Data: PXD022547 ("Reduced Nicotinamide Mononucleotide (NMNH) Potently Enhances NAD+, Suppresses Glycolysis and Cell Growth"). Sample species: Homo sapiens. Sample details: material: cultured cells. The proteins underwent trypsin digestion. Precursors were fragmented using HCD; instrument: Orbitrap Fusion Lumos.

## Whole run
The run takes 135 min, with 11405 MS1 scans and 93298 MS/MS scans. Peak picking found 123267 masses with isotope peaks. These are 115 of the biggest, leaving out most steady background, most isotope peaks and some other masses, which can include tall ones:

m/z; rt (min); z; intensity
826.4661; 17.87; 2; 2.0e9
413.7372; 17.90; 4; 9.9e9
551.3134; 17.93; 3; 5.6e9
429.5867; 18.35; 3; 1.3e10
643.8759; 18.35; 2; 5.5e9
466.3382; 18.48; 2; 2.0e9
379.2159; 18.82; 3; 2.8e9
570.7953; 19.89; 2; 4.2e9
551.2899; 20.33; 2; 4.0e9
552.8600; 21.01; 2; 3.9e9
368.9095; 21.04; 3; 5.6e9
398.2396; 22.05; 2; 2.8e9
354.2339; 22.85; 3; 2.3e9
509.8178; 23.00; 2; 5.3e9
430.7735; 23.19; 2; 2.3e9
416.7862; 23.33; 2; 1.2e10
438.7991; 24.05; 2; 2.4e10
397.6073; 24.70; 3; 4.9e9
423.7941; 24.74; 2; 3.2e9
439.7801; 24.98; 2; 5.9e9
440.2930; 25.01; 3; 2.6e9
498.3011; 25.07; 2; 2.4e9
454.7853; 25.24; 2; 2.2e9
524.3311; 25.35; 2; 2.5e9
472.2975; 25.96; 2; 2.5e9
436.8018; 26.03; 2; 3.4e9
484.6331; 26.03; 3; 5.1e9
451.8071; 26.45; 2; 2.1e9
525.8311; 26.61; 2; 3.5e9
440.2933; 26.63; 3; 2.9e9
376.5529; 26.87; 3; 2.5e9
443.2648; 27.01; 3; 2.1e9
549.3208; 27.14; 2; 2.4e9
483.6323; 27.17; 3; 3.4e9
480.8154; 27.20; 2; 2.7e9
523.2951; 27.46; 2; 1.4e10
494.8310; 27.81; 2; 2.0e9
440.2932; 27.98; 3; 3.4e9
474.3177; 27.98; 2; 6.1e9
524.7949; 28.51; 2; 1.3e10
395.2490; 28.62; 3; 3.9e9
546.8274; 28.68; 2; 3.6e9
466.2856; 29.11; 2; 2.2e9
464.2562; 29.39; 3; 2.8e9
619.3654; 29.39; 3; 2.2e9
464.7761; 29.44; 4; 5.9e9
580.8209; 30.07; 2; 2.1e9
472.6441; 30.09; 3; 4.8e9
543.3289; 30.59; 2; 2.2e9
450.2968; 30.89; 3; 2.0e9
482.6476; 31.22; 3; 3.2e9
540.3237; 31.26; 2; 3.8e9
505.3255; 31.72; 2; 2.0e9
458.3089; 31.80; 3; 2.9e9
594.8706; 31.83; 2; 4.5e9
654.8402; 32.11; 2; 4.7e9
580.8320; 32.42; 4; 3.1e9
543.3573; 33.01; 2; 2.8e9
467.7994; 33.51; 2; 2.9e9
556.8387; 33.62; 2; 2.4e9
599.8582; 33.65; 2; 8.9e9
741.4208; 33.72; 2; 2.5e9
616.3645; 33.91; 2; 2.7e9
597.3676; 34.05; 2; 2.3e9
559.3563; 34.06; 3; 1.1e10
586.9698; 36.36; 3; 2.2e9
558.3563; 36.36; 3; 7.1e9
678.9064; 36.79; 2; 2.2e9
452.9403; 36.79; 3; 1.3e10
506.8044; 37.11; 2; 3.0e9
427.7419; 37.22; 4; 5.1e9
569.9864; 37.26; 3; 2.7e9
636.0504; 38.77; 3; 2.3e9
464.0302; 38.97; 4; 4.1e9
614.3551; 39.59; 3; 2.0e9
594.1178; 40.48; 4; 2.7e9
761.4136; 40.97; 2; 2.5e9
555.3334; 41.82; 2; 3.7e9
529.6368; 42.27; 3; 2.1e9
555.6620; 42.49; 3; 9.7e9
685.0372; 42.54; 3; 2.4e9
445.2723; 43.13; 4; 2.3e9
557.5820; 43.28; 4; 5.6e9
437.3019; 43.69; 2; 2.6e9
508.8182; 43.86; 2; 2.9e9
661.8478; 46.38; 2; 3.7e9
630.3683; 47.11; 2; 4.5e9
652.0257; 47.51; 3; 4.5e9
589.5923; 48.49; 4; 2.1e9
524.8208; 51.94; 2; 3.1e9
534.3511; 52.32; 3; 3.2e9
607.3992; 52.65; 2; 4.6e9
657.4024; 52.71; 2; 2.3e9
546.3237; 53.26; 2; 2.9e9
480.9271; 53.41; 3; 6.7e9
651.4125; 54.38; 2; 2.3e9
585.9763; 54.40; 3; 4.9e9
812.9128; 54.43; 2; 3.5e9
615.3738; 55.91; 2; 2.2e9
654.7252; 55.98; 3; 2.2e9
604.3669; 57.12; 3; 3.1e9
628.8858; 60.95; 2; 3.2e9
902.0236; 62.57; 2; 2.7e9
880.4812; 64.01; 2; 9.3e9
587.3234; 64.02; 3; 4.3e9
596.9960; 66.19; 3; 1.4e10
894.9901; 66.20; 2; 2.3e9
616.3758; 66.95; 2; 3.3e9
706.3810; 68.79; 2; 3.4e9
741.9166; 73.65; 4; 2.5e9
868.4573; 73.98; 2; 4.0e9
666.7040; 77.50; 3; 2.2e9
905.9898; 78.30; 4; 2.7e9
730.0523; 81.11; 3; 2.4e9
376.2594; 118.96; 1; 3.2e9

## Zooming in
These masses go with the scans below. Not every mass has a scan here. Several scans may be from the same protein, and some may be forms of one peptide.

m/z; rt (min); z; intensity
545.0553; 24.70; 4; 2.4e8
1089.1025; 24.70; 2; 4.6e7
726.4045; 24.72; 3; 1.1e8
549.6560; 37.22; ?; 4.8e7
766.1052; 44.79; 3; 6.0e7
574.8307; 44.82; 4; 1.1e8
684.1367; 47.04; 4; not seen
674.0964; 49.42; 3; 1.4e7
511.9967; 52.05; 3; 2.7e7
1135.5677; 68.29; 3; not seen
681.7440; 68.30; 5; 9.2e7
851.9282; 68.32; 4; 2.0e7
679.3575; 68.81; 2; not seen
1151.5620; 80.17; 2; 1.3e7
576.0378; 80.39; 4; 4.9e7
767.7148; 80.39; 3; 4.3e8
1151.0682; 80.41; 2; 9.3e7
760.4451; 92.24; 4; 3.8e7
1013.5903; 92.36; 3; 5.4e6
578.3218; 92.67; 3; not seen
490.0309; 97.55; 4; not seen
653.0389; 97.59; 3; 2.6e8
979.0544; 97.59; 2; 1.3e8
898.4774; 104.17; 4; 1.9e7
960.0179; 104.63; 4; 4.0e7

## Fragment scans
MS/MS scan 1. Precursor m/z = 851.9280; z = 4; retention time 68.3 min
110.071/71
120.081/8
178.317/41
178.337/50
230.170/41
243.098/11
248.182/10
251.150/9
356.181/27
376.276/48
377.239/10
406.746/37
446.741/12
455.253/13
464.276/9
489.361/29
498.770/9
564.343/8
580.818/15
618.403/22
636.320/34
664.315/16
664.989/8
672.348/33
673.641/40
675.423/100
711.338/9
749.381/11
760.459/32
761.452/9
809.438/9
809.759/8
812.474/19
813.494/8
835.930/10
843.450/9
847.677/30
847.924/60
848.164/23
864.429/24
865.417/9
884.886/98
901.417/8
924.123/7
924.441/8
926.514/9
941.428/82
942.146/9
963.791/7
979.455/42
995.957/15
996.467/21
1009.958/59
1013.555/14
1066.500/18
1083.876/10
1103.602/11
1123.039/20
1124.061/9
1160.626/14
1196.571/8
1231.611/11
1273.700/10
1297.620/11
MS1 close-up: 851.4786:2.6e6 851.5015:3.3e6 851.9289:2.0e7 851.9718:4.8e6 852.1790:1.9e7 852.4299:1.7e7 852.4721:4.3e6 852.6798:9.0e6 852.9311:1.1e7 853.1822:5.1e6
Candidates: {"(+229.16)-FSGDLDDQTC(+57.02)REDLHILFSNHGEIK(+229.16)": 0.99}
From: Lupus La protein (SSB, P05455)
Fragment assignments: imm H 110.071 | imm F 120.081 | tag ion 230.170 | internal LH 251.150 | y1 376.276 | b1 377.239 | y5(2+) 406.746 | y6-NH3(2+) 455.253 | b2 464.276 | y2 489.361 | y7-NH3(2+) 498.770 | y8(2+) 580.818 | y3 618.403 | b4 636.320 | b15(3+) 673.641 | y4 675.423 | b16(3+) 711.338 | prec-NH3(4+) 847.677 | prec-NH3(4+)+i 847.924 | b6 864.429 | b13(2+) 884.886 | b14(2+) 941.428 | b7 979.455 | b15(2+) 1009.958 | y7 1013.555 | b16(2+) 1066.500 | b17(2+) 1123.039 | y8 1160.626 | b18(2+) 1196.571 | y9 1273.700

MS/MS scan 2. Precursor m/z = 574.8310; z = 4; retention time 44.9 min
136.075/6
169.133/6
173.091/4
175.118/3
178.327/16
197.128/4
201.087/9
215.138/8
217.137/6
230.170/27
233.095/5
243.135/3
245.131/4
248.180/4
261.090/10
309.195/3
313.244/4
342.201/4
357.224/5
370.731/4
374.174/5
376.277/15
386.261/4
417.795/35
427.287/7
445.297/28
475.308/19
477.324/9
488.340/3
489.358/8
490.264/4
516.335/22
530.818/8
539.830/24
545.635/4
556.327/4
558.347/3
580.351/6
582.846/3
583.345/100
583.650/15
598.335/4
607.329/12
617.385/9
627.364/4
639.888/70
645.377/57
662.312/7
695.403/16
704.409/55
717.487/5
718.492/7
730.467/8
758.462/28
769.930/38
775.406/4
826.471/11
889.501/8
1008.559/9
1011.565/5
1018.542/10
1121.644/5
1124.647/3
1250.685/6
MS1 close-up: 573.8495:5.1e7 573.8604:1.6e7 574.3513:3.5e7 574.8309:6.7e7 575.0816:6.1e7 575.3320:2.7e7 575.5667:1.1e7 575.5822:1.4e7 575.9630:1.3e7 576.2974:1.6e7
Candidates: {"SK(+229.16)AELMEISEDK(+229.16)TK(+229.16)": 0.99}
From: Lupus La protein (SSB, P05455)
Fragment assignments: internal AE-CO 173.091 | internal AE 201.087 | internal EL-CO 215.138 | internal LM-CO 217.137 | tag ion 230.170 | internal ME-CO 233.095 | internal EL 243.135 | internal LM 245.131 | internal ME 261.090 | b5-H2O(2+) 370.731 | internal ELM 374.174 | y1 376.277 | y3(2+) 417.795 | b2-H2O 427.287 | b2 445.297 | y4(2+) 475.308 | y2 477.324 | a3 488.340 | b3 516.335 | y5(2+) 539.830 | internal K(+229.16)AE 558.347 | y6(2+) 583.345 | b12(3+) 607.329 | a4 617.385 | b4-H2O 627.364 | y7(2+) 639.888 | b4 645.377 | y8-H2O(2+) 695.403 | y8(2+) 704.409 | a5 730.467 | b5 758.462 | y9(2+) 769.930 | y10(2+) 826.471 | b6 889.501 | b7 1018.542

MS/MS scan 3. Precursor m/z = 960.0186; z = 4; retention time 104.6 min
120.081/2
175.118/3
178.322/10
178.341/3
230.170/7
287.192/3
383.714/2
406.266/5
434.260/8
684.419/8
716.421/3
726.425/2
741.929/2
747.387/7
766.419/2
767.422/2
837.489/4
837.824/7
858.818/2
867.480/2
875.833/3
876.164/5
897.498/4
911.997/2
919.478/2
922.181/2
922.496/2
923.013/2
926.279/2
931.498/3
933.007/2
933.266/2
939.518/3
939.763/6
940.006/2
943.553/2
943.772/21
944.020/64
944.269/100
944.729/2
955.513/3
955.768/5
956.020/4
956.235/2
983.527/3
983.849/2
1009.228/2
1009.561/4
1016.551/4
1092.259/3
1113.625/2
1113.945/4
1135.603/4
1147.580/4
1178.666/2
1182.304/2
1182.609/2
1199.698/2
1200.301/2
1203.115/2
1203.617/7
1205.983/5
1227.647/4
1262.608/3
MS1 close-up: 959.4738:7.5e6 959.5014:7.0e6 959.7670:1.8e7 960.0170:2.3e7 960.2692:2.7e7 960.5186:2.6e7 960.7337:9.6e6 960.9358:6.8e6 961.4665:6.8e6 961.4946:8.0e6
Candidates: {"(+229.16)-GFPTDATLDDIK(+229.16)EWLEDK(+229.16)GQVLNIQM(+15.99)R as its M+1 isotope": 0.90}
From: Lupus La protein (SSB, P05455)
Fragment assignments: imm F 120.081 | y1 175.118 | tag ion 230.170 | b1 287.192 | a2 406.266 | b2 434.260 | y10-CH4SO(2+) 684.419 | y10(2+) 716.421 | y6-CH4SO 726.425 | b5 747.387 | y17(3+) 858.818 | b7 919.478 | b13-H2O(2+) 922.496 | b13(2+) 931.498 | prec-CH4SO(4+) 943.772 | prec-CH4SO(4+)+i 944.020 | prec-CH4SO(4+)+2i 944.269 | prec-NH3(4+) 955.513 | prec-NH3(4+)+i 955.768 | prec-NH3(4+)+2i 956.020 | b9 1147.580 | b17(2+) 1203.115 | b17(2+)+i 1203.617 | b10 1262.608

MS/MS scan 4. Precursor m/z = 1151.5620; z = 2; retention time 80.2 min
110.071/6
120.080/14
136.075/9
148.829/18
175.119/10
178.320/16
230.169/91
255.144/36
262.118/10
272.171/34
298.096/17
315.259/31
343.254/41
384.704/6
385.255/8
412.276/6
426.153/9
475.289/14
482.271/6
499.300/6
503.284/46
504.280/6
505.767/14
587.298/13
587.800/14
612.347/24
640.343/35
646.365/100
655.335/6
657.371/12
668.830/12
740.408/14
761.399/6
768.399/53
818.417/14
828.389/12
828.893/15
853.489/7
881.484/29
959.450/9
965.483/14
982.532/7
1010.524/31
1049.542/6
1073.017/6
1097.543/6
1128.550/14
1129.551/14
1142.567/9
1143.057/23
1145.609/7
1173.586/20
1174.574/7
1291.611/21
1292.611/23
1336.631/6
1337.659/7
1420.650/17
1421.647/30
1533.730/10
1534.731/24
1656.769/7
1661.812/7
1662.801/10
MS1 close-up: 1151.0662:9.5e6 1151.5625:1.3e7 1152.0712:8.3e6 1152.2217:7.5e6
Candidates: {"(+229.16)-IC(+57.02)HQIEYYFGDFNLPR as its M+1 isotope": 0.85, "anything else": 0.15}
From: Lupus La protein (SSB, P05455)
Fragment assignments: imm H 110.071 | imm F 120.080 | imm Y 136.075 | y1 175.119 | tag ion 230.169 | y2-NH3 255.144 | internal FN 262.118 | y2 272.171 | internal C(+57.02)H 298.096 | a1 315.259 | b1 343.254 | y3 385.255 | internal C(+57.02)HQ 426.153 | a2 475.289 | y4-NH3 482.271 | y4 499.300 | b2 503.284 | a3 612.347 | b3 640.343 | y5 646.365 | b8(2+) 668.830 | a4 740.408 | y6 761.399 | b4 768.399 | y7 818.417 | b11(2+) 828.389 | b11(2+)+i 828.893 | a5 853.489 | b5 881.484 | y8 965.483 | a6 982.532 | b6 1010.524 | y9 1128.550 | y9+i 1129.551 | b7 1173.586 | y10 1291.611 | y10+i 1292.611 | y11 1420.650 | y11+i 1421.647 | y12 1533.730 | y12+i 1534.731

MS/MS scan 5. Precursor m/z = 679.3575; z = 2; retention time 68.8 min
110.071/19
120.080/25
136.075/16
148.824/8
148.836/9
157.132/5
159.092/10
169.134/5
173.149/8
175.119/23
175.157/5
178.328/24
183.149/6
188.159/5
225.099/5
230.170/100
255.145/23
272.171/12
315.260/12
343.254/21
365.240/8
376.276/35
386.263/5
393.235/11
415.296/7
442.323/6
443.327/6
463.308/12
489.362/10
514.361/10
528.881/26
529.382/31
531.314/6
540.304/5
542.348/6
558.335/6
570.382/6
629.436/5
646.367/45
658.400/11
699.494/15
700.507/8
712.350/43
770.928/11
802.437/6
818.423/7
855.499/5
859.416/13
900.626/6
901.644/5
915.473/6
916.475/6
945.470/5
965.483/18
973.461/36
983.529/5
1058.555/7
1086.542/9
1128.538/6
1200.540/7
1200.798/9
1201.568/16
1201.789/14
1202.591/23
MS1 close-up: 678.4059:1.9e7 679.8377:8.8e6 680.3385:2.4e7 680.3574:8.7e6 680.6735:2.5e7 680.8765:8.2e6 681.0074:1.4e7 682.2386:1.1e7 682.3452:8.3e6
Candidates: {"(+229.16)-YFGDFNLPR": 0.99}
From: Lupus La protein (SSB, P05455)
Fragment assignments: imm F 120.080 | imm Y 136.075 | y1 175.119 | tag ion 230.170 | y2-NH3 255.145 | y2 272.171 | a1 365.240 | b1 393.235 | b2 540.304 | y5 646.367 | b4 712.350 | b5 859.416 | a6 945.470 | y8 965.483 | b6 973.461 | a7 1058.555 | b7 1086.542

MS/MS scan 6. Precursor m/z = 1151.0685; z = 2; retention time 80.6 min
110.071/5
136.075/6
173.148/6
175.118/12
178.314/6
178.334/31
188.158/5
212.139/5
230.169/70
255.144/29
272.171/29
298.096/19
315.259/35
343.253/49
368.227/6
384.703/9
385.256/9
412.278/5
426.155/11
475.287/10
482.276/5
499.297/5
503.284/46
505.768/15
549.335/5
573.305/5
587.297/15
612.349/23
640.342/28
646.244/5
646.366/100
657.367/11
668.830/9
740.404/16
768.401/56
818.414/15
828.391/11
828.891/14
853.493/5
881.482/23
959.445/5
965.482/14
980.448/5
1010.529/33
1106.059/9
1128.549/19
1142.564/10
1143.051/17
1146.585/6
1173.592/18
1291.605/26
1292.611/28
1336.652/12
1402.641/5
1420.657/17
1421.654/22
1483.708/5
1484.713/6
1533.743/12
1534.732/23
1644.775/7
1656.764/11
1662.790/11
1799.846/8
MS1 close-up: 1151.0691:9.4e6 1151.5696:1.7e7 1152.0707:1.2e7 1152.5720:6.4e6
Against scan 5, the neutral mass is about 943.42 Da heavier. The peaks in common include scan 5's y1, y2, y5 and y8. Shifted by that mass: scan 5's b1 to 1336.652 (b8 here), b2 to 1483.708 (b9 here).
Candidates: {"(+229.16)-IC(+57.02)HQIEYYFGDFNLPR": 0.99}
From: Lupus La protein (SSB, P05455)
Fragment assignments: imm H 110.071 | imm Y 136.075 | y1 175.118 | tag ion 230.169 | y2-NH3 255.144 | y2 272.171 | internal C(+57.02)H 298.096 | a1 315.259 | b1 343.253 | y3-NH3 368.227 | y3 385.256 | internal C(+57.02)HQ 426.155 | a2 475.287 | y4-NH3 482.276 | y4 499.297 | b2 503.284 | a3 612.349 | b3 640.342 | y5 646.366 | b8(2+) 668.830 | a4 740.404 | b4 768.401 | y7 818.414 | b11(2+) 828.391 | b11(2+)+i 828.891 | a5 853.493 | b5 881.482 | y8 965.482 | b6 1010.529 | y9 1128.549 | prec-NH3(2+) 1142.564 | b7 1173.592 | y10 1291.605 | y10+i 1292.611 | b8 1336.652 | y11-H2O 1402.641 | y11 1420.657 | y11+i 1421.654 | b9 1483.708 | b9+i 1484.713 | y12 1533.743 | y13-NH3 1644.775

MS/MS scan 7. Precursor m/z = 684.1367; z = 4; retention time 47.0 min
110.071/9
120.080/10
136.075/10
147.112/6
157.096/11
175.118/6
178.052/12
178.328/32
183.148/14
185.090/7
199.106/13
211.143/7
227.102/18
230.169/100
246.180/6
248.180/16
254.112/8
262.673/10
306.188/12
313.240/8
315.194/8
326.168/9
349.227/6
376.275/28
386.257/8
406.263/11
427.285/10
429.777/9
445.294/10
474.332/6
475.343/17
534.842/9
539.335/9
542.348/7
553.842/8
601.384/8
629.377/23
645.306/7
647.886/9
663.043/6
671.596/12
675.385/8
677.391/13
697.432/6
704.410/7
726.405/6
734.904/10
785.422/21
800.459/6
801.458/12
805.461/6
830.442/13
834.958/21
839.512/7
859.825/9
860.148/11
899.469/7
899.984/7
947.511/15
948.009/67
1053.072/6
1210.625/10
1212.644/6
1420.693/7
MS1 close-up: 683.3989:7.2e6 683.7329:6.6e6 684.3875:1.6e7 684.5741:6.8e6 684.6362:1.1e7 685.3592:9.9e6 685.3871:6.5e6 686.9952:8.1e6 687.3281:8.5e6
Candidates: {"SPSK(+229.16)PLPEVTDEYK(+229.16)NDVK(+229.16)": 0.99}
From: Lupus La protein (SSB, P05455)
Fragment assignments: imm Y 136.075 | a2 157.096 | b2 185.090 | tag ion 230.169 | b3-H2O 254.112 | b4-H2O(2+) 306.188 | b4(2+) 315.194 | internal PEV 326.168 | y1 376.275 | y2 475.343 | internal PSK(+229.16) 542.348 | a4 601.384 | b4 629.377 | y7(2+) 677.391 | y4 704.410 | y8(2+) 734.904 | y9(2+) 785.422 | y10(2+) 834.958 | b6 839.512 | y11(2+) 899.469 | y12(2+) 948.009 | y14(2+) 1053.072

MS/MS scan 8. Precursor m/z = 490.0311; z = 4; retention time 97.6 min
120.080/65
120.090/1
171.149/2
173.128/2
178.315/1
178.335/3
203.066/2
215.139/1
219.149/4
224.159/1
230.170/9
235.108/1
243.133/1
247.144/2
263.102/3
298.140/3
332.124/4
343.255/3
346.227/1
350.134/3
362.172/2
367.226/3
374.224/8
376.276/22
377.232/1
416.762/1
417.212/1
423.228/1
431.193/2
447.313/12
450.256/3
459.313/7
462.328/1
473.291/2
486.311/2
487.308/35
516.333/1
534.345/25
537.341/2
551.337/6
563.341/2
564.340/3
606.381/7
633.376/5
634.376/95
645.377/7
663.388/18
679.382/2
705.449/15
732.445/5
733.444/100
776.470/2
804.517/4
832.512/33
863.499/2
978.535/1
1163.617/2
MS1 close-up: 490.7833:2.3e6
Candidates: {"(+229.16)-GSIFVVFDSIESAK(+229.16)": 0.99}
From: Lupus La protein (SSB, P05455)
Fragment assignments: imm F 120.080 | internal DS 203.066 | internal IE-CO 215.139 | internal FV-CO 219.149 | y2(2+) 224.159 | tag ion 230.170 | internal FD-CO 235.108 | internal IE 243.133 | internal FV 247.144 | internal FD 263.102 | internal FDS-H2O 332.124 | a2 346.227 | internal FDS 350.134 | internal VFD 362.172 | b2 374.224 | y1 376.276 | y2 447.313 | a3 459.313 | b3 487.308 | y3-H2O 516.333 | y3 534.345 | a4 606.381 | b4 634.376 | y4-H2O 645.377 | y4 663.388 | a5 705.449 | b5 733.444 | y5 776.470 | a6 804.517 | b6 832.512 | y6 863.499 | y7 978.535

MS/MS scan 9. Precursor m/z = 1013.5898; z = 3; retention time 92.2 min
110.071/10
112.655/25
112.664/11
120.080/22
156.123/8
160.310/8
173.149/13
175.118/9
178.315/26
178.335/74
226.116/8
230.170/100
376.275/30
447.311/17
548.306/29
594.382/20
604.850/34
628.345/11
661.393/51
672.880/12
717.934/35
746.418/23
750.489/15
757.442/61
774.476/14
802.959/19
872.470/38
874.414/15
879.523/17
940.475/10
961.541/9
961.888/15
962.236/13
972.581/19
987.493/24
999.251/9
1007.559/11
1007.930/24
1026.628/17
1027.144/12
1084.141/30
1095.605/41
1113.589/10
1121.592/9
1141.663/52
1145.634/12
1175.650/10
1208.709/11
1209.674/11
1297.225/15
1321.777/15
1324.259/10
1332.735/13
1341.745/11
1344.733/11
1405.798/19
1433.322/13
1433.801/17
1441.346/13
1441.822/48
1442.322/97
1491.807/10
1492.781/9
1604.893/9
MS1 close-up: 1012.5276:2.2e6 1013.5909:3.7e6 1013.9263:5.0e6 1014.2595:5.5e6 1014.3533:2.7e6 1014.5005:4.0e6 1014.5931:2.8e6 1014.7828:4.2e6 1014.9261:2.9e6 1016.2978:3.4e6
Candidates: {"(+229.16)-YK(+229.16)ETDLLILFK(+229.16)DDYFAK(+229.16)": 0.99}
From: Lupus La protein (SSB, P05455)
Fragment assignments: imm F 120.080 | tag ion 230.170 | y1 376.275 | y2 447.311 | b5(2+) 548.306 | y3 594.382 | b6(2+) 604.850 | b7(2+) 661.393 | y7(2+) 672.880 | b8(2+) 717.934 | y8(2+) 746.418 | b2 750.489 | y4 757.442 | b9(2+) 774.476 | y9(2+) 802.959 | y5 872.470 | b3 879.523 | y12(2+) 972.581 | y6 987.493 | prec-NH3(3+) 1007.930 | b11(2+) 1026.628 | b12(2+) 1084.141 | b5 1095.605 | b13(2+) 1141.663 | b6 1208.709 | b7 1321.777 | y7 1344.733 | y8 1491.807 | y9 1604.893

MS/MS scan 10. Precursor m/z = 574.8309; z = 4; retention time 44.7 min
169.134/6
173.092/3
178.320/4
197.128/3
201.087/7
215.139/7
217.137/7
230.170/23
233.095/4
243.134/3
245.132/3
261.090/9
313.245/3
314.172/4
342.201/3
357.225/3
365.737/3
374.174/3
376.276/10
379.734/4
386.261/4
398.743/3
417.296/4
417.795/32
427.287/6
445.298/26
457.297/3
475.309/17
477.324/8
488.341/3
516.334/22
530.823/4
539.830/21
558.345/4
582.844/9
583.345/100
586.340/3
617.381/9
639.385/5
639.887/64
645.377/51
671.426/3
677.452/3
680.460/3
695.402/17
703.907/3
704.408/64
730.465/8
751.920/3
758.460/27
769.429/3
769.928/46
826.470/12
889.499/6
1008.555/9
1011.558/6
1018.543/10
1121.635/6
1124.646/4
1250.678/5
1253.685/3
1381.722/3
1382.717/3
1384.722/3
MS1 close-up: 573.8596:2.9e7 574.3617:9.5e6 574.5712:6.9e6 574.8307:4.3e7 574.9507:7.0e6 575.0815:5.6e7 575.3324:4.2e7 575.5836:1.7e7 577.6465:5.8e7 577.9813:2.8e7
The same precursor as scan 2 and at about the same time. Shared peaks include scan 2's y3(2+), y4(2+), y5(2+), y6(2+), y7(2+), y8(2+), y9(2+) and y10(2+).
Candidates: {"SK(+229.16)AELMEISEDK(+229.16)TK(+229.16)": 0.99}
From: Lupus La protein (SSB, P05455)
Fragment assignments: internal AE-CO 173.092 | internal AE 201.087 | internal EL-CO 215.139 | internal LM-CO 217.137 | tag ion 230.170 | internal ME-CO 233.095 | internal EL 243.134 | internal LM 245.132 | internal ME 261.090 | internal AEL 314.172 | internal ELM 374.174 | y1 376.276 | b5(2+) 379.734 | y3(2+) 417.795 | b2-H2O 427.287 | b2 445.298 | y4(2+) 475.309 | y2 477.324 | a3 488.341 | b3 516.334 | y5-H2O(2+) 530.823 | y5(2+) 539.830 | internal K(+229.16)AE 558.345 | y6(2+) 583.345 | a4 617.381 | y7(2+) 639.887 | b4 645.377 | internal K(+229.16)AEL 671.426 | y8-H2O(2+) 695.402 | y8(2+) 704.408 | a5 730.465 | b5 758.460 | y9(2+) 769.928 | y10(2+) 826.470 | b6 889.499 | b7 1018.543

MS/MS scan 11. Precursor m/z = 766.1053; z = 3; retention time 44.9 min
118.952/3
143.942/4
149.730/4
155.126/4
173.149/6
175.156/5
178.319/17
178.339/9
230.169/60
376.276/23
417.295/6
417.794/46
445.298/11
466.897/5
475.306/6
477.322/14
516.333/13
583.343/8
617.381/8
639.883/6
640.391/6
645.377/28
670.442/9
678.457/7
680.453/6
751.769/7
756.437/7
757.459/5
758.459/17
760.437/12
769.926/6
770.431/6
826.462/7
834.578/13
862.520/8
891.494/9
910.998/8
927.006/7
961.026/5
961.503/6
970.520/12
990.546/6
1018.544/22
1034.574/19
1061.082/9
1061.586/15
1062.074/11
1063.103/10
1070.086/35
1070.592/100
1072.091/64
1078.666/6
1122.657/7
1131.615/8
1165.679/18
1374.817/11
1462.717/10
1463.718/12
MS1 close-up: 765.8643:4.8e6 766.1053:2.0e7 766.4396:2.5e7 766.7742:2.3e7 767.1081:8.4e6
Same neutral mass as scan 10, at another charge and at about the same time. The peaks in common include scan 10's y1, y2, y3(2+), y4(2+), y6(2+), y7(2+), y9(2+) and y10(2+).
Candidates: {"SK(+229.16)AELMEISEDK(+229.16)TK(+229.16)": 0.99}
From: Lupus La protein (SSB, P05455)
Fragment assignments: tag ion 230.169 | y1 376.276 | a2 417.295 | y3(2+) 417.794 | b2 445.298 | y4(2+) 475.306 | y2 477.322 | b3 516.333 | y6(2+) 583.343 | a4 617.381 | y7(2+) 639.883 | y7(2+)+i 640.391 | b4 645.377 | b5 758.459 | prec-NH3(3+) 760.437 | y9(2+) 769.926 | y9(2+)+i 770.431 | y10(2+) 826.462 | y3 834.578 | b13(2+) 961.026 | a7 990.546 | b7 1018.544 | b8 1131.615 | y6 1165.679 | b11 1462.717 | b11+i 1463.718

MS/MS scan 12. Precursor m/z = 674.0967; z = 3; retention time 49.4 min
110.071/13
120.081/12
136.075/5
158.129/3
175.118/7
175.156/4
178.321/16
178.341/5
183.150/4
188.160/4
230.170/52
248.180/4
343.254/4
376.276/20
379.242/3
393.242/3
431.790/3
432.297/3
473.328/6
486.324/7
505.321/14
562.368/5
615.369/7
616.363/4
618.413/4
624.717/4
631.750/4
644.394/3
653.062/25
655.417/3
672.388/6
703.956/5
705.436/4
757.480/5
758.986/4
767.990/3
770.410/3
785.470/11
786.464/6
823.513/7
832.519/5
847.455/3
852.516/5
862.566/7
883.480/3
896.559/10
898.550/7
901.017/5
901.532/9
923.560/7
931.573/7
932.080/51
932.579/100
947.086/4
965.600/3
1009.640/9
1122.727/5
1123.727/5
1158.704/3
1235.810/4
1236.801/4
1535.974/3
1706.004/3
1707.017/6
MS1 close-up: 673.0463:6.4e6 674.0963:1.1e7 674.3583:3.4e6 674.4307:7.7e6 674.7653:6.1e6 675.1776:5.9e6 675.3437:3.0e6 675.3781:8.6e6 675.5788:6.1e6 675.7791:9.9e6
Candidates: {"GAK(+229.16)EGIILFK(+229.16)EK(+229.16)": 0.99}
From: Lupus La protein (SSB, P05455)
Fragment assignments: imm F 120.081 | tag ion 230.170 | y1 376.276 | b6(2+) 393.242 | y3(2+) 431.790 | b3 486.324 | y2 505.321 | b4 615.369 | y6(2+) 618.413 | a5 644.394 | b5 672.388 | a6 757.480 | y9-H2O(2+) 758.986 | y9(2+) 767.990 | b6 785.470 | y3 862.566 | b7 898.550 | y4 1009.640 | y5 1122.727 | y5+i 1123.727 | b9 1158.704 | y6 1235.810

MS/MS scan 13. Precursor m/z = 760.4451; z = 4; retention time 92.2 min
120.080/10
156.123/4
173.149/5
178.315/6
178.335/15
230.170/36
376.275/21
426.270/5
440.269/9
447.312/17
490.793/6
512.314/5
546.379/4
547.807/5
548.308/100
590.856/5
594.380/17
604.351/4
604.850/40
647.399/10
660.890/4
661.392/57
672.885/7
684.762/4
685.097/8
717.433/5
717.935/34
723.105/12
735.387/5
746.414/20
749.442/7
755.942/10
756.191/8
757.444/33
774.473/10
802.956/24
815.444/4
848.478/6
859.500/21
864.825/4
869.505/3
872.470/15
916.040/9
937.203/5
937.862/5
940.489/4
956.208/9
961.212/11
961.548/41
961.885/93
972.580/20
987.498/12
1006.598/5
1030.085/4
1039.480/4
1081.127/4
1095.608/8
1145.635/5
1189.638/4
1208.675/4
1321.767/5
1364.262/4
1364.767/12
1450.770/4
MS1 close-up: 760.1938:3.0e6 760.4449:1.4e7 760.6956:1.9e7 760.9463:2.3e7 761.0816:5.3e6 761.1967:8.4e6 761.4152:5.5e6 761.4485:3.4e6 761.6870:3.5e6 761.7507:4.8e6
Same neutral mass as scan 9, in a different charge state and at about the same time. Shared peaks include that scan's y3, y4, y5, y6, y7(2+), y8(2+), y9(2+) and y12(2+).
Candidates: {"(+229.16)-YK(+229.16)ETDLLILFK(+229.16)DDYFAK(+229.16)": 0.99}
From: Lupus La protein (SSB, P05455)
Fragment assignments: imm F 120.080 | tag ion 230.170 | y1 376.275 | b3(2+) 440.269 | y2 447.312 | b4(2+) 490.793 | b5(2+) 548.308 | y3 594.380 | b6(2+) 604.850 | b7(2+) 661.392 | y7(2+) 672.885 | b11(3+) 684.762 | b11(3+)+i 685.097 | b8(2+) 717.935 | b12(3+) 723.105 | internal FK(+229.16)DD 735.387 | y8(2+) 746.414 | prec-H2O(4+) 755.942 | prec-NH3(4+) 756.191 | y4 757.444 | b9(2+) 774.473 | y9(2+) 802.956 | y10(2+) 859.500 | b15(3+) 864.825 | y5 872.470 | y11(2+) 916.040 | y12(2+) 972.580 | y6 987.498 | b5 1095.608 | b7 1321.767

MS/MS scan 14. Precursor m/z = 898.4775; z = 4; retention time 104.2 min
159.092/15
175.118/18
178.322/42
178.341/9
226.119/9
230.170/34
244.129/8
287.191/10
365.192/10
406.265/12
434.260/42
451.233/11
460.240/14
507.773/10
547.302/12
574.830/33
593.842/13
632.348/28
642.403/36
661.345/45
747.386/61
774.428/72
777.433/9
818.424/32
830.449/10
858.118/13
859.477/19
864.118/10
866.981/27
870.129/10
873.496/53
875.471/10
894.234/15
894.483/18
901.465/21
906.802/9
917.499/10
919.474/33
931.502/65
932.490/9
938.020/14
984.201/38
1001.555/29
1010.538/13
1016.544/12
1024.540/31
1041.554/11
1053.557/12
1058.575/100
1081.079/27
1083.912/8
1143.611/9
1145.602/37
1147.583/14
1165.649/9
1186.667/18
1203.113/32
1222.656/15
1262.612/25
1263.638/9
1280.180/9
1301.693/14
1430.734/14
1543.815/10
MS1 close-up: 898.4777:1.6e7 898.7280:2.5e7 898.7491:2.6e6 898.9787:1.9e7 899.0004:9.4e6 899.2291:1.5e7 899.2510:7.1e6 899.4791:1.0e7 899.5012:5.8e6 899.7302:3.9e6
Candidates: {"GFPTDATLDDIK(+229.16)EWLEDK(+229.16)GQVLNIQMR": 0.90}
From: Lupus La protein (SSB, P05455)
Fragment assignments: imm W 159.092 | y1 175.118 | tag ion 230.170 | y4 547.302 | y5 661.345 | y6 774.428 | y12(2+) 830.449 | b19(3+) 864.118 | y7 873.496 | b20(3+) 906.802 | y8 1001.555 | y9-NH3 1041.554 | y9 1058.575

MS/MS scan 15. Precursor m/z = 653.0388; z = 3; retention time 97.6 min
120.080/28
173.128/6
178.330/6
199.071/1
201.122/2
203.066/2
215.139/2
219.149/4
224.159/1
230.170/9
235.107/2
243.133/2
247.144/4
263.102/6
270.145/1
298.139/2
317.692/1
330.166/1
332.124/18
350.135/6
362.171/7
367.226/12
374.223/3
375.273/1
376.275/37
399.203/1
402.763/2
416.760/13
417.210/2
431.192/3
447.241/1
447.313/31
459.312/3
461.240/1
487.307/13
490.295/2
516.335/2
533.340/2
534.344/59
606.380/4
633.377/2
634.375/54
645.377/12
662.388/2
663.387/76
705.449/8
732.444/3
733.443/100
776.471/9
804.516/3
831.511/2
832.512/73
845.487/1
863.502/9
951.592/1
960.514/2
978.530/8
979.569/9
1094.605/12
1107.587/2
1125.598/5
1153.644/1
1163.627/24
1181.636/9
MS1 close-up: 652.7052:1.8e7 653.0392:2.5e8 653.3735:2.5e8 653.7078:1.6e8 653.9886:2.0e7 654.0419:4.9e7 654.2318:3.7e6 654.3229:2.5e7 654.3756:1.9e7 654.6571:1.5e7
Same neutral mass as scan 8, at another charge and at about the same time. Shared peaks include scan 8's y1, y2, y2(2+), y3, y4, y5, y6 and y7.
Candidates: {"(+229.16)-GSIFVVFDSIESAK(+229.16)": 0.99}
From: Lupus La protein (SSB, P05455)
Fragment assignments: imm F 120.080 | internal SI-CO 173.128 | internal SI 201.122 | internal DS 203.066 | internal IE-CO 215.139 | internal FV-CO 219.149 | y2(2+) 224.159 | tag ion 230.170 | internal FD-CO 235.107 | internal IE 243.133 | internal FV 247.144 | internal FD 263.102 | internal SIE 330.166 | internal FDS-H2O 332.124 | internal FDS 350.135 | internal VFD 362.171 | b2 374.223 | y1 376.275 | y2 447.313 | a3 459.312 | internal VVFD 461.240 | b3 487.307 | y3-H2O 516.335 | y3 534.344 | a4 606.380 | b4 634.375 | y4-H2O 645.377 | y4 663.387 | a5 705.449 | b5 733.443 | y5 776.471 | a6 804.516 | b6 832.512 | y6-H2O 845.487 | y6 863.502 | y7-H2O 960.514 | y7 978.530 | b8 1094.605 | y8-H2O 1107.587 | y8 1125.598 | a9 1153.644 | b9-H2O 1163.627 | b9 1181.636

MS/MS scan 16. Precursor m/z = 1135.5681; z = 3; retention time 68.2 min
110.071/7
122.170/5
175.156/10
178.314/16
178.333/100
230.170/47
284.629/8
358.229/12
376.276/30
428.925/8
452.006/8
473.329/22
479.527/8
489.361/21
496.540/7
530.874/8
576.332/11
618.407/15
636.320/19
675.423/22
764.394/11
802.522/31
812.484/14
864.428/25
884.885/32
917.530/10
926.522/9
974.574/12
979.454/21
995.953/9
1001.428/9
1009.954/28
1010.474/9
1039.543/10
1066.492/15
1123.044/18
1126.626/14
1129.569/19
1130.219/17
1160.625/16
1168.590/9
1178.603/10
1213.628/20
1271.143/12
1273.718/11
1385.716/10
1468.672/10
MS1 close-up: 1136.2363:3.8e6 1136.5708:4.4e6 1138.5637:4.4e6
Same neutral mass as scan 1, at another charge and at about the same time. The peaks in common include scan 1's b16(2+), b17(2+), y1, y2, y3, y4, y8 and y9.
Candidates: {"(+229.16)-FSGDLDDQTC(+57.02)REDLHILFSNHGEIK(+229.16)": 0.99}
From: Lupus La protein (SSB, P05455)
Fragment assignments: imm H 110.071 | tag ion 230.170 | y1 376.276 | y2 489.361 | y3 618.407 | b4 636.320 | y4 675.423 | y5 812.484 | b6 864.428 | b13(2+) 884.885 | y6 926.522 | b7 979.454 | b15-NH3(2+) 1001.428 | b15(2+) 1009.954 | b16(2+) 1066.492 | b17(2+) 1123.044 | prec-H2O(3+) 1129.569 | y8 1160.625 | y18(2+) 1213.628 | y19(2+) 1271.143 | y9 1273.718

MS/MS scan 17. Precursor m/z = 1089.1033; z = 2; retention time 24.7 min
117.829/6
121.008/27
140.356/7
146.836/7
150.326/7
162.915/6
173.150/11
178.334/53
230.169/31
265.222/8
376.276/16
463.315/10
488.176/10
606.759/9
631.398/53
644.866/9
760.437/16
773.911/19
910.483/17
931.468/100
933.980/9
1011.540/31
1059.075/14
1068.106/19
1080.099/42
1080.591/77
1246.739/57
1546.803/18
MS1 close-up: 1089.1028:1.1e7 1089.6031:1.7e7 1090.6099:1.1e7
Candidates: {"(+229.16)-AREETDK(+229.16)EEPASK(+229.16)": 0.99}
From: Lupus La protein (SSB, P05455)
Fragment assignments: tag ion 230.169 | y1 376.276 | y4 631.398 | b7(2+) 644.866 | y5 760.437 | b9(2+) 773.911 | b6 931.468 | prec-H2O(2+) 1080.099 | prec-NH3(2+) 1080.591 | y7 1246.739 | b9 1546.803

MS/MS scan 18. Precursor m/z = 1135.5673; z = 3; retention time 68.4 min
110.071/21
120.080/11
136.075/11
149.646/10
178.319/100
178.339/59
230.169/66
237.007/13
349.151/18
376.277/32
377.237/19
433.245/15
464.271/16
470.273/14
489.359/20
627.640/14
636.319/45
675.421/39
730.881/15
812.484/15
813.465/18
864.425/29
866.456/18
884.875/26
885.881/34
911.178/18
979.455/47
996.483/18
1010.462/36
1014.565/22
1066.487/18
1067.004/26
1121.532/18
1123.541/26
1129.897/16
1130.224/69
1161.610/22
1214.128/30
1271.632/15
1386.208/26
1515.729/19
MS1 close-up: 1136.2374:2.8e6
Same precursor as scan 16 and at about the same time. Recurring here: scan 16's b6, b7, b13(2+), b16(2+), y1, y2, y4 and y5.
Candidates: {"(+229.16)-FSGDLDDQTC(+57.02)REDLHILFSNHGEIK(+229.16)": 0.90}
From: Lupus La protein (SSB, P05455)
Fragment assignments: imm H 110.071 | imm F 120.080 | tag ion 230.169 | internal FSN 349.151 | y1 376.277 | b1 377.237 | b2 464.271 | y2 489.359 | b4 636.319 | y4 675.421 | y5 812.484 | b6 864.425 | b13(2+) 884.875 | b7 979.455 | b16(2+) 1066.487 | prec-NH3(3+) 1129.897

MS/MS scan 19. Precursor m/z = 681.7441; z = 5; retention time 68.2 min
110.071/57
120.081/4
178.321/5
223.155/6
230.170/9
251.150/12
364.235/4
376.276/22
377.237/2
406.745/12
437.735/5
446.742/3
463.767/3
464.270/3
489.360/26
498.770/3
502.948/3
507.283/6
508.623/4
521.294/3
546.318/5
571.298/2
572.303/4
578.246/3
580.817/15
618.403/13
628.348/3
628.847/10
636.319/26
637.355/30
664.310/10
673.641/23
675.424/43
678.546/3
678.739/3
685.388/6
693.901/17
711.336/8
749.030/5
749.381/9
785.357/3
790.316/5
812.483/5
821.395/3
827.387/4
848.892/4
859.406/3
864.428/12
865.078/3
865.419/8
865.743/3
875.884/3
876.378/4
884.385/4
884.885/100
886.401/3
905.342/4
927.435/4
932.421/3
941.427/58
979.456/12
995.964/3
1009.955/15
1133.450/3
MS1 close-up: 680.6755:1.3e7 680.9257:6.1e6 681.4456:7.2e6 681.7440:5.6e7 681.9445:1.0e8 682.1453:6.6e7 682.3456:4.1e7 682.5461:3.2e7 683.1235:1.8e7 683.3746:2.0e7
Same neutral mass as scan 1, at another charge and at about the same time. Shared peaks include scan 1's b15(3+), b16(3+), y1, y2, y3, y4, y5(2+) and y8(2+).
Candidates: {"(+229.16)-FSGDLDDQTC(+57.02)REDLHILFSNHGEIK(+229.16)": 0.99}
From: Lupus La protein (SSB, P05455)
Fragment assignments: imm H 110.071 | imm F 120.081 | internal LH-CO 223.155 | tag ion 230.170 | internal LH 251.150 | internal LHI 364.235 | y1 376.276 | b1 377.237 | y5(2+) 406.745 | y6(2+) 463.767 | b2 464.270 | y2 489.360 | y7-NH3(2+) 498.770 | y7(2+) 507.283 | y11(3+) 508.623 | b3 521.294 | y12(3+) 546.318 | y8-NH3(2+) 572.303 | y8(2+) 580.817 | y3 618.403 | y9-H2O(2+) 628.348 | y9-NH3(2+) 628.847 | b4 636.319 | y9(2+) 637.355 | b15(3+) 673.641 | y4 675.424 | y10-NH3(2+) 685.388 | y10(2+) 693.901 | b16(3+) 711.336 | b17(3+) 749.030 | y5 812.483 | b6 864.428 | b20(3+) 865.078 | b20(3+)+i 865.419 | b13-H2O(2+) 875.884 | b13-NH3(2+) 876.378 | b13(2+) 884.885 | b14-H2O(2+) 932.421 | b14(2+) 941.427 | b7 979.456 | b15(2+) 1009.955

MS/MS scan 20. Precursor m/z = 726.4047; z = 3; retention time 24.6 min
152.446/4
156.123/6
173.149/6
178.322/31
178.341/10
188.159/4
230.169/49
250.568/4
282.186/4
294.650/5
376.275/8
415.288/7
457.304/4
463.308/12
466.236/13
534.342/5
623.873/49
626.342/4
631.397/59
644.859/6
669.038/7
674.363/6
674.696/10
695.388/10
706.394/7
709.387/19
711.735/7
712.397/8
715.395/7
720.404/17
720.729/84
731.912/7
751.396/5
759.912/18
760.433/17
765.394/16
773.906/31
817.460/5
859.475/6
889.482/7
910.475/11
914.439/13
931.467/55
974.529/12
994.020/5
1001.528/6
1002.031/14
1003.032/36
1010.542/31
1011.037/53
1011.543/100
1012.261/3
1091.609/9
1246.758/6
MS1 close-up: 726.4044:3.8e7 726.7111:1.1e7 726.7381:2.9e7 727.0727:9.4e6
Same neutral mass as scan 17, at another charge and at about the same time. The peaks in common include scan 17's b6, b7(2+), b9(2+), y1, y4 and y5.
Candidates: {"(+229.16)-AREETDK(+229.16)EEPASK(+229.16)": 0.99}
From: Lupus La protein (SSB, P05455)
Fragment assignments: tag ion 230.169 | y1 376.275 | b2 457.304 | y2 463.308 | b6(2+) 466.236 | y3 534.342 | y7(2+) 623.873 | y12(3+) 626.342 | y4 631.397 | b7(2+) 644.859 | b8(2+) 709.387 | b4 715.395 | prec-H2O(3+) 720.404 | prec-NH3(3+) 720.729 | y9(2+) 731.912 | y5 760.433 | b9-NH3(2+) 765.394 | b9(2+) 773.906 | y6 889.482 | b6-NH3 914.439 | b6 931.467

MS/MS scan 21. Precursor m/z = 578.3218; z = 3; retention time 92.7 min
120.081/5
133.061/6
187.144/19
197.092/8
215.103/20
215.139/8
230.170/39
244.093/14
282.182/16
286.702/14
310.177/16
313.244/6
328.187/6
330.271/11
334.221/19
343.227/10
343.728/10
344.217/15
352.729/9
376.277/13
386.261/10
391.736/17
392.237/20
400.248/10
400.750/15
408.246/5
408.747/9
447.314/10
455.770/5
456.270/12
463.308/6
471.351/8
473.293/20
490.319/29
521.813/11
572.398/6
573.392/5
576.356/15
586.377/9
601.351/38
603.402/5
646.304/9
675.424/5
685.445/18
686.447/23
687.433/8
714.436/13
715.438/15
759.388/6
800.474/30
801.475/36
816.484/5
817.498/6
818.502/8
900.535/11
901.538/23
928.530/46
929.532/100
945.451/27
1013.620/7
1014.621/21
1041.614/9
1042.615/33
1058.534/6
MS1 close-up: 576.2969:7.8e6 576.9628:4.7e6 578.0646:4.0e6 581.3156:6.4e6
Candidates: {"(+229.16)-WDDIADLVEAK(+229.16)": 0.90}
From: Katanin p60 ATPase-containing subunit A1 (KATNA1, O75449)
Fragment assignments: tag ion 230.170 | y1 376.277 | y2 447.314 | y3 576.356 | b3 646.304 | y4 675.424 | b4 759.388 | b6 945.451 | b7 1058.534

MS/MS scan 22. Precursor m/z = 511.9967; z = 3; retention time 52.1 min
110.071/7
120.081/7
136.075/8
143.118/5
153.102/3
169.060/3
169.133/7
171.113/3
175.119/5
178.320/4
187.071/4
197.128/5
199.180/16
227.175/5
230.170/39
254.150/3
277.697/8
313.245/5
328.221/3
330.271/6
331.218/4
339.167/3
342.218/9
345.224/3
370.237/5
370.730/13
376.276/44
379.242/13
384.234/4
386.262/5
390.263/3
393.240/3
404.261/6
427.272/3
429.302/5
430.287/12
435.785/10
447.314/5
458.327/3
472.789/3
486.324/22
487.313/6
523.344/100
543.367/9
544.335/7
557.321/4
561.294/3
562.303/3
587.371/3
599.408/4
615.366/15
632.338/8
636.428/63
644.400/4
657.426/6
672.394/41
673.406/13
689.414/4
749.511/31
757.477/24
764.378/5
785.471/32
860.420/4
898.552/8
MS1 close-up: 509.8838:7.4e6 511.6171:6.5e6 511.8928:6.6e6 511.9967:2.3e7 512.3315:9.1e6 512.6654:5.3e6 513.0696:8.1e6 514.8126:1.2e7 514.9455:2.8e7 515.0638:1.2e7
Against scan 12, this peptide measures about 486.30 Da lighter. The peaks in common include scan 12's b3, b4, b5, b6, b6(2+), b7 and y1. Shifted by that mass: that scan's y4 to 523.344 (y2 here), y5 to 636.428 (y3 here), y6 to 749.511 (y4 here).
Candidates: {"GAK(+229.16)EGIILFK(+229.16)": 0.99}
From: Lupus La protein (SSB, P05455)
Fragment assignments: imm F 120.081 | internal GI-CO 143.118 | internal EG-H2O 169.060 | internal GI 171.113 | internal EG 187.071 | internal II-CO 199.180 | internal II 227.175 | tag ion 230.170 | y1 376.276 | b6-H2O(2+) 384.234 | b6(2+) 393.240 | internal AK(+229.16) 429.302 | a3 458.327 | b3 486.324 | y2 523.344 | a4 587.371 | b4 615.366 | y3 636.428 | b5 672.394 | y4 749.511 | a6 757.477 | b6 785.471 | b7 898.552

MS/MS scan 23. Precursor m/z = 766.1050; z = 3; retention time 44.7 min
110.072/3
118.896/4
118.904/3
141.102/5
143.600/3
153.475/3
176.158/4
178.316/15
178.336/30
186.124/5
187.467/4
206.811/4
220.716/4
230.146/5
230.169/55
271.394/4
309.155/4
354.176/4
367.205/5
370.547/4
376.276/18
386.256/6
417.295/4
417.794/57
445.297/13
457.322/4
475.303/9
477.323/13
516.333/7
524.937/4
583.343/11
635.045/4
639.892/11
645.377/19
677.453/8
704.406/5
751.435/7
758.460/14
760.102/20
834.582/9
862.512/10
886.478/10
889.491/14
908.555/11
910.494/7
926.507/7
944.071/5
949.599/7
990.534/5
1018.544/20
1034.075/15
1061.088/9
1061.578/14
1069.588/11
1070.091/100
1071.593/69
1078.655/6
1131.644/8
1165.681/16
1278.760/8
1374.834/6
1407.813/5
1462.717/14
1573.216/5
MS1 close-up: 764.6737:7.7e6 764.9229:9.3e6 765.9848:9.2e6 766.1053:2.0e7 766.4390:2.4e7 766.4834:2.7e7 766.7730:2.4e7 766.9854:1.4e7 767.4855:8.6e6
The same precursor as scan 11 and at about the same time. Shared peaks include scan 11's y1, y2, y3, y3(2+), y4(2+), y6, y6(2+) and y7(2+).
Candidates: {"SK(+229.16)AELMEISEDK(+229.16)TK(+229.16)": 0.99}
From: Lupus La protein (SSB, P05455)
Fragment assignments: tag ion 230.169 | y1 376.276 | a2 417.295 | y3(2+) 417.794 | b2 445.297 | y4(2+) 475.303 | y2 477.323 | b3 516.333 | y6(2+) 583.343 | y7(2+) 639.892 | b4 645.377 | y8(2+) 704.406 | b5 758.460 | prec-H2O(3+) 760.102 | y3 834.582 | b6 889.491 | b12(2+) 910.494 | y12(2+) 926.507 | y4 949.599 | b7 1018.544 | y5 1078.655 | y6 1165.681 | y7 1278.760 | y8 1407.813 | b11 1462.717

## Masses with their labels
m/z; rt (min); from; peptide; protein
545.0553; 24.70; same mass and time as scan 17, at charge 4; (+229.16)-AREETDK(+229.16)EEPASK(+229.16); SSB
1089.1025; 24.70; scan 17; (+229.16)-AREETDK(+229.16)EEPASK(+229.16); SSB
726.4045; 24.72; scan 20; (+229.16)-AREETDK(+229.16)EEPASK(+229.16); SSB
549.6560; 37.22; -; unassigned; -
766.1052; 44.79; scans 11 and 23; SK(+229.16)AELMEISEDK(+229.16)TK(+229.16); SSB
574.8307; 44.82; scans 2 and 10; SK(+229.16)AELMEISEDK(+229.16)TK(+229.16); SSB
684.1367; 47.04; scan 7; SPSK(+229.16)PLPEVTDEYK(+229.16)NDVK(+229.16); SSB
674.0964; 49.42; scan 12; GAK(+229.16)EGIILFK(+229.16)EK(+229.16); SSB
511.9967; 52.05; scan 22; GAK(+229.16)EGIILFK(+229.16); SSB
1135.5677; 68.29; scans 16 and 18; (+229.16)-FSGDLDDQTC(+57.02)REDLHILFSNHGEIK(+229.16); SSB
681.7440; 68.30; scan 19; (+229.16)-FSGDLDDQTC(+57.02)REDLHILFSNHGEIK(+229.16); SSB
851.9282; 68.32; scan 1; (+229.16)-FSGDLDDQTC(+57.02)REDLHILFSNHGEIK(+229.16); SSB
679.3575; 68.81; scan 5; (+229.16)-YFGDFNLPR; SSB
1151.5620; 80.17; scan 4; (+229.16)-IC(+57.02)HQIEYYFGDFNLPR as its M+1 isotope; SSB
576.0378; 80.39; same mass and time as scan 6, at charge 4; (+229.16)-IC(+57.02)HQIEYYFGDFNLPR; SSB
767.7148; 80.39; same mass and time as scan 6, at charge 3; (+229.16)-IC(+57.02)HQIEYYFGDFNLPR; SSB
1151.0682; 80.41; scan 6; (+229.16)-IC(+57.02)HQIEYYFGDFNLPR; SSB
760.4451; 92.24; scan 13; (+229.16)-YK(+229.16)ETDLLILFK(+229.16)DDYFAK(+229.16); SSB
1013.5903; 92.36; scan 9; (+229.16)-YK(+229.16)ETDLLILFK(+229.16)DDYFAK(+229.16); SSB
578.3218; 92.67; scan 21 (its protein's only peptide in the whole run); (+229.16)-WDDIADLVEAK(+229.16); KATNA1 (rests on one peptide)
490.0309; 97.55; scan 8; (+229.16)-GSIFVVFDSIESAK(+229.16); SSB
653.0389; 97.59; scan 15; (+229.16)-GSIFVVFDSIESAK(+229.16); SSB
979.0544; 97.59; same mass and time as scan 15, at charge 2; (+229.16)-GSIFVVFDSIESAK(+229.16); SSB
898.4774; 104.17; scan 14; GFPTDATLDDIK(+229.16)EWLEDK(+229.16)GQVLNIQMR; SSB
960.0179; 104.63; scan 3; (+229.16)-GFPTDATLDDIK(+229.16)EWLEDK(+229.16)GQVLNIQM(+15.99)R as its M+1 isotope; SSB

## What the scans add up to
- Scans 1, 2, 3, 4, 5, 6, 7, 8, 9, 10, 11, 12, 13, 14, 15, 16, 17, 18, 19, 20, 22 and 23: 11 peptides of Lupus La protein (SSB, P05455). These scans cover residues 17-32, 75-88, 92-109, 117-143, 152-165, 175-191, 236-260, 267-278 and 385-397 of its 408 residues.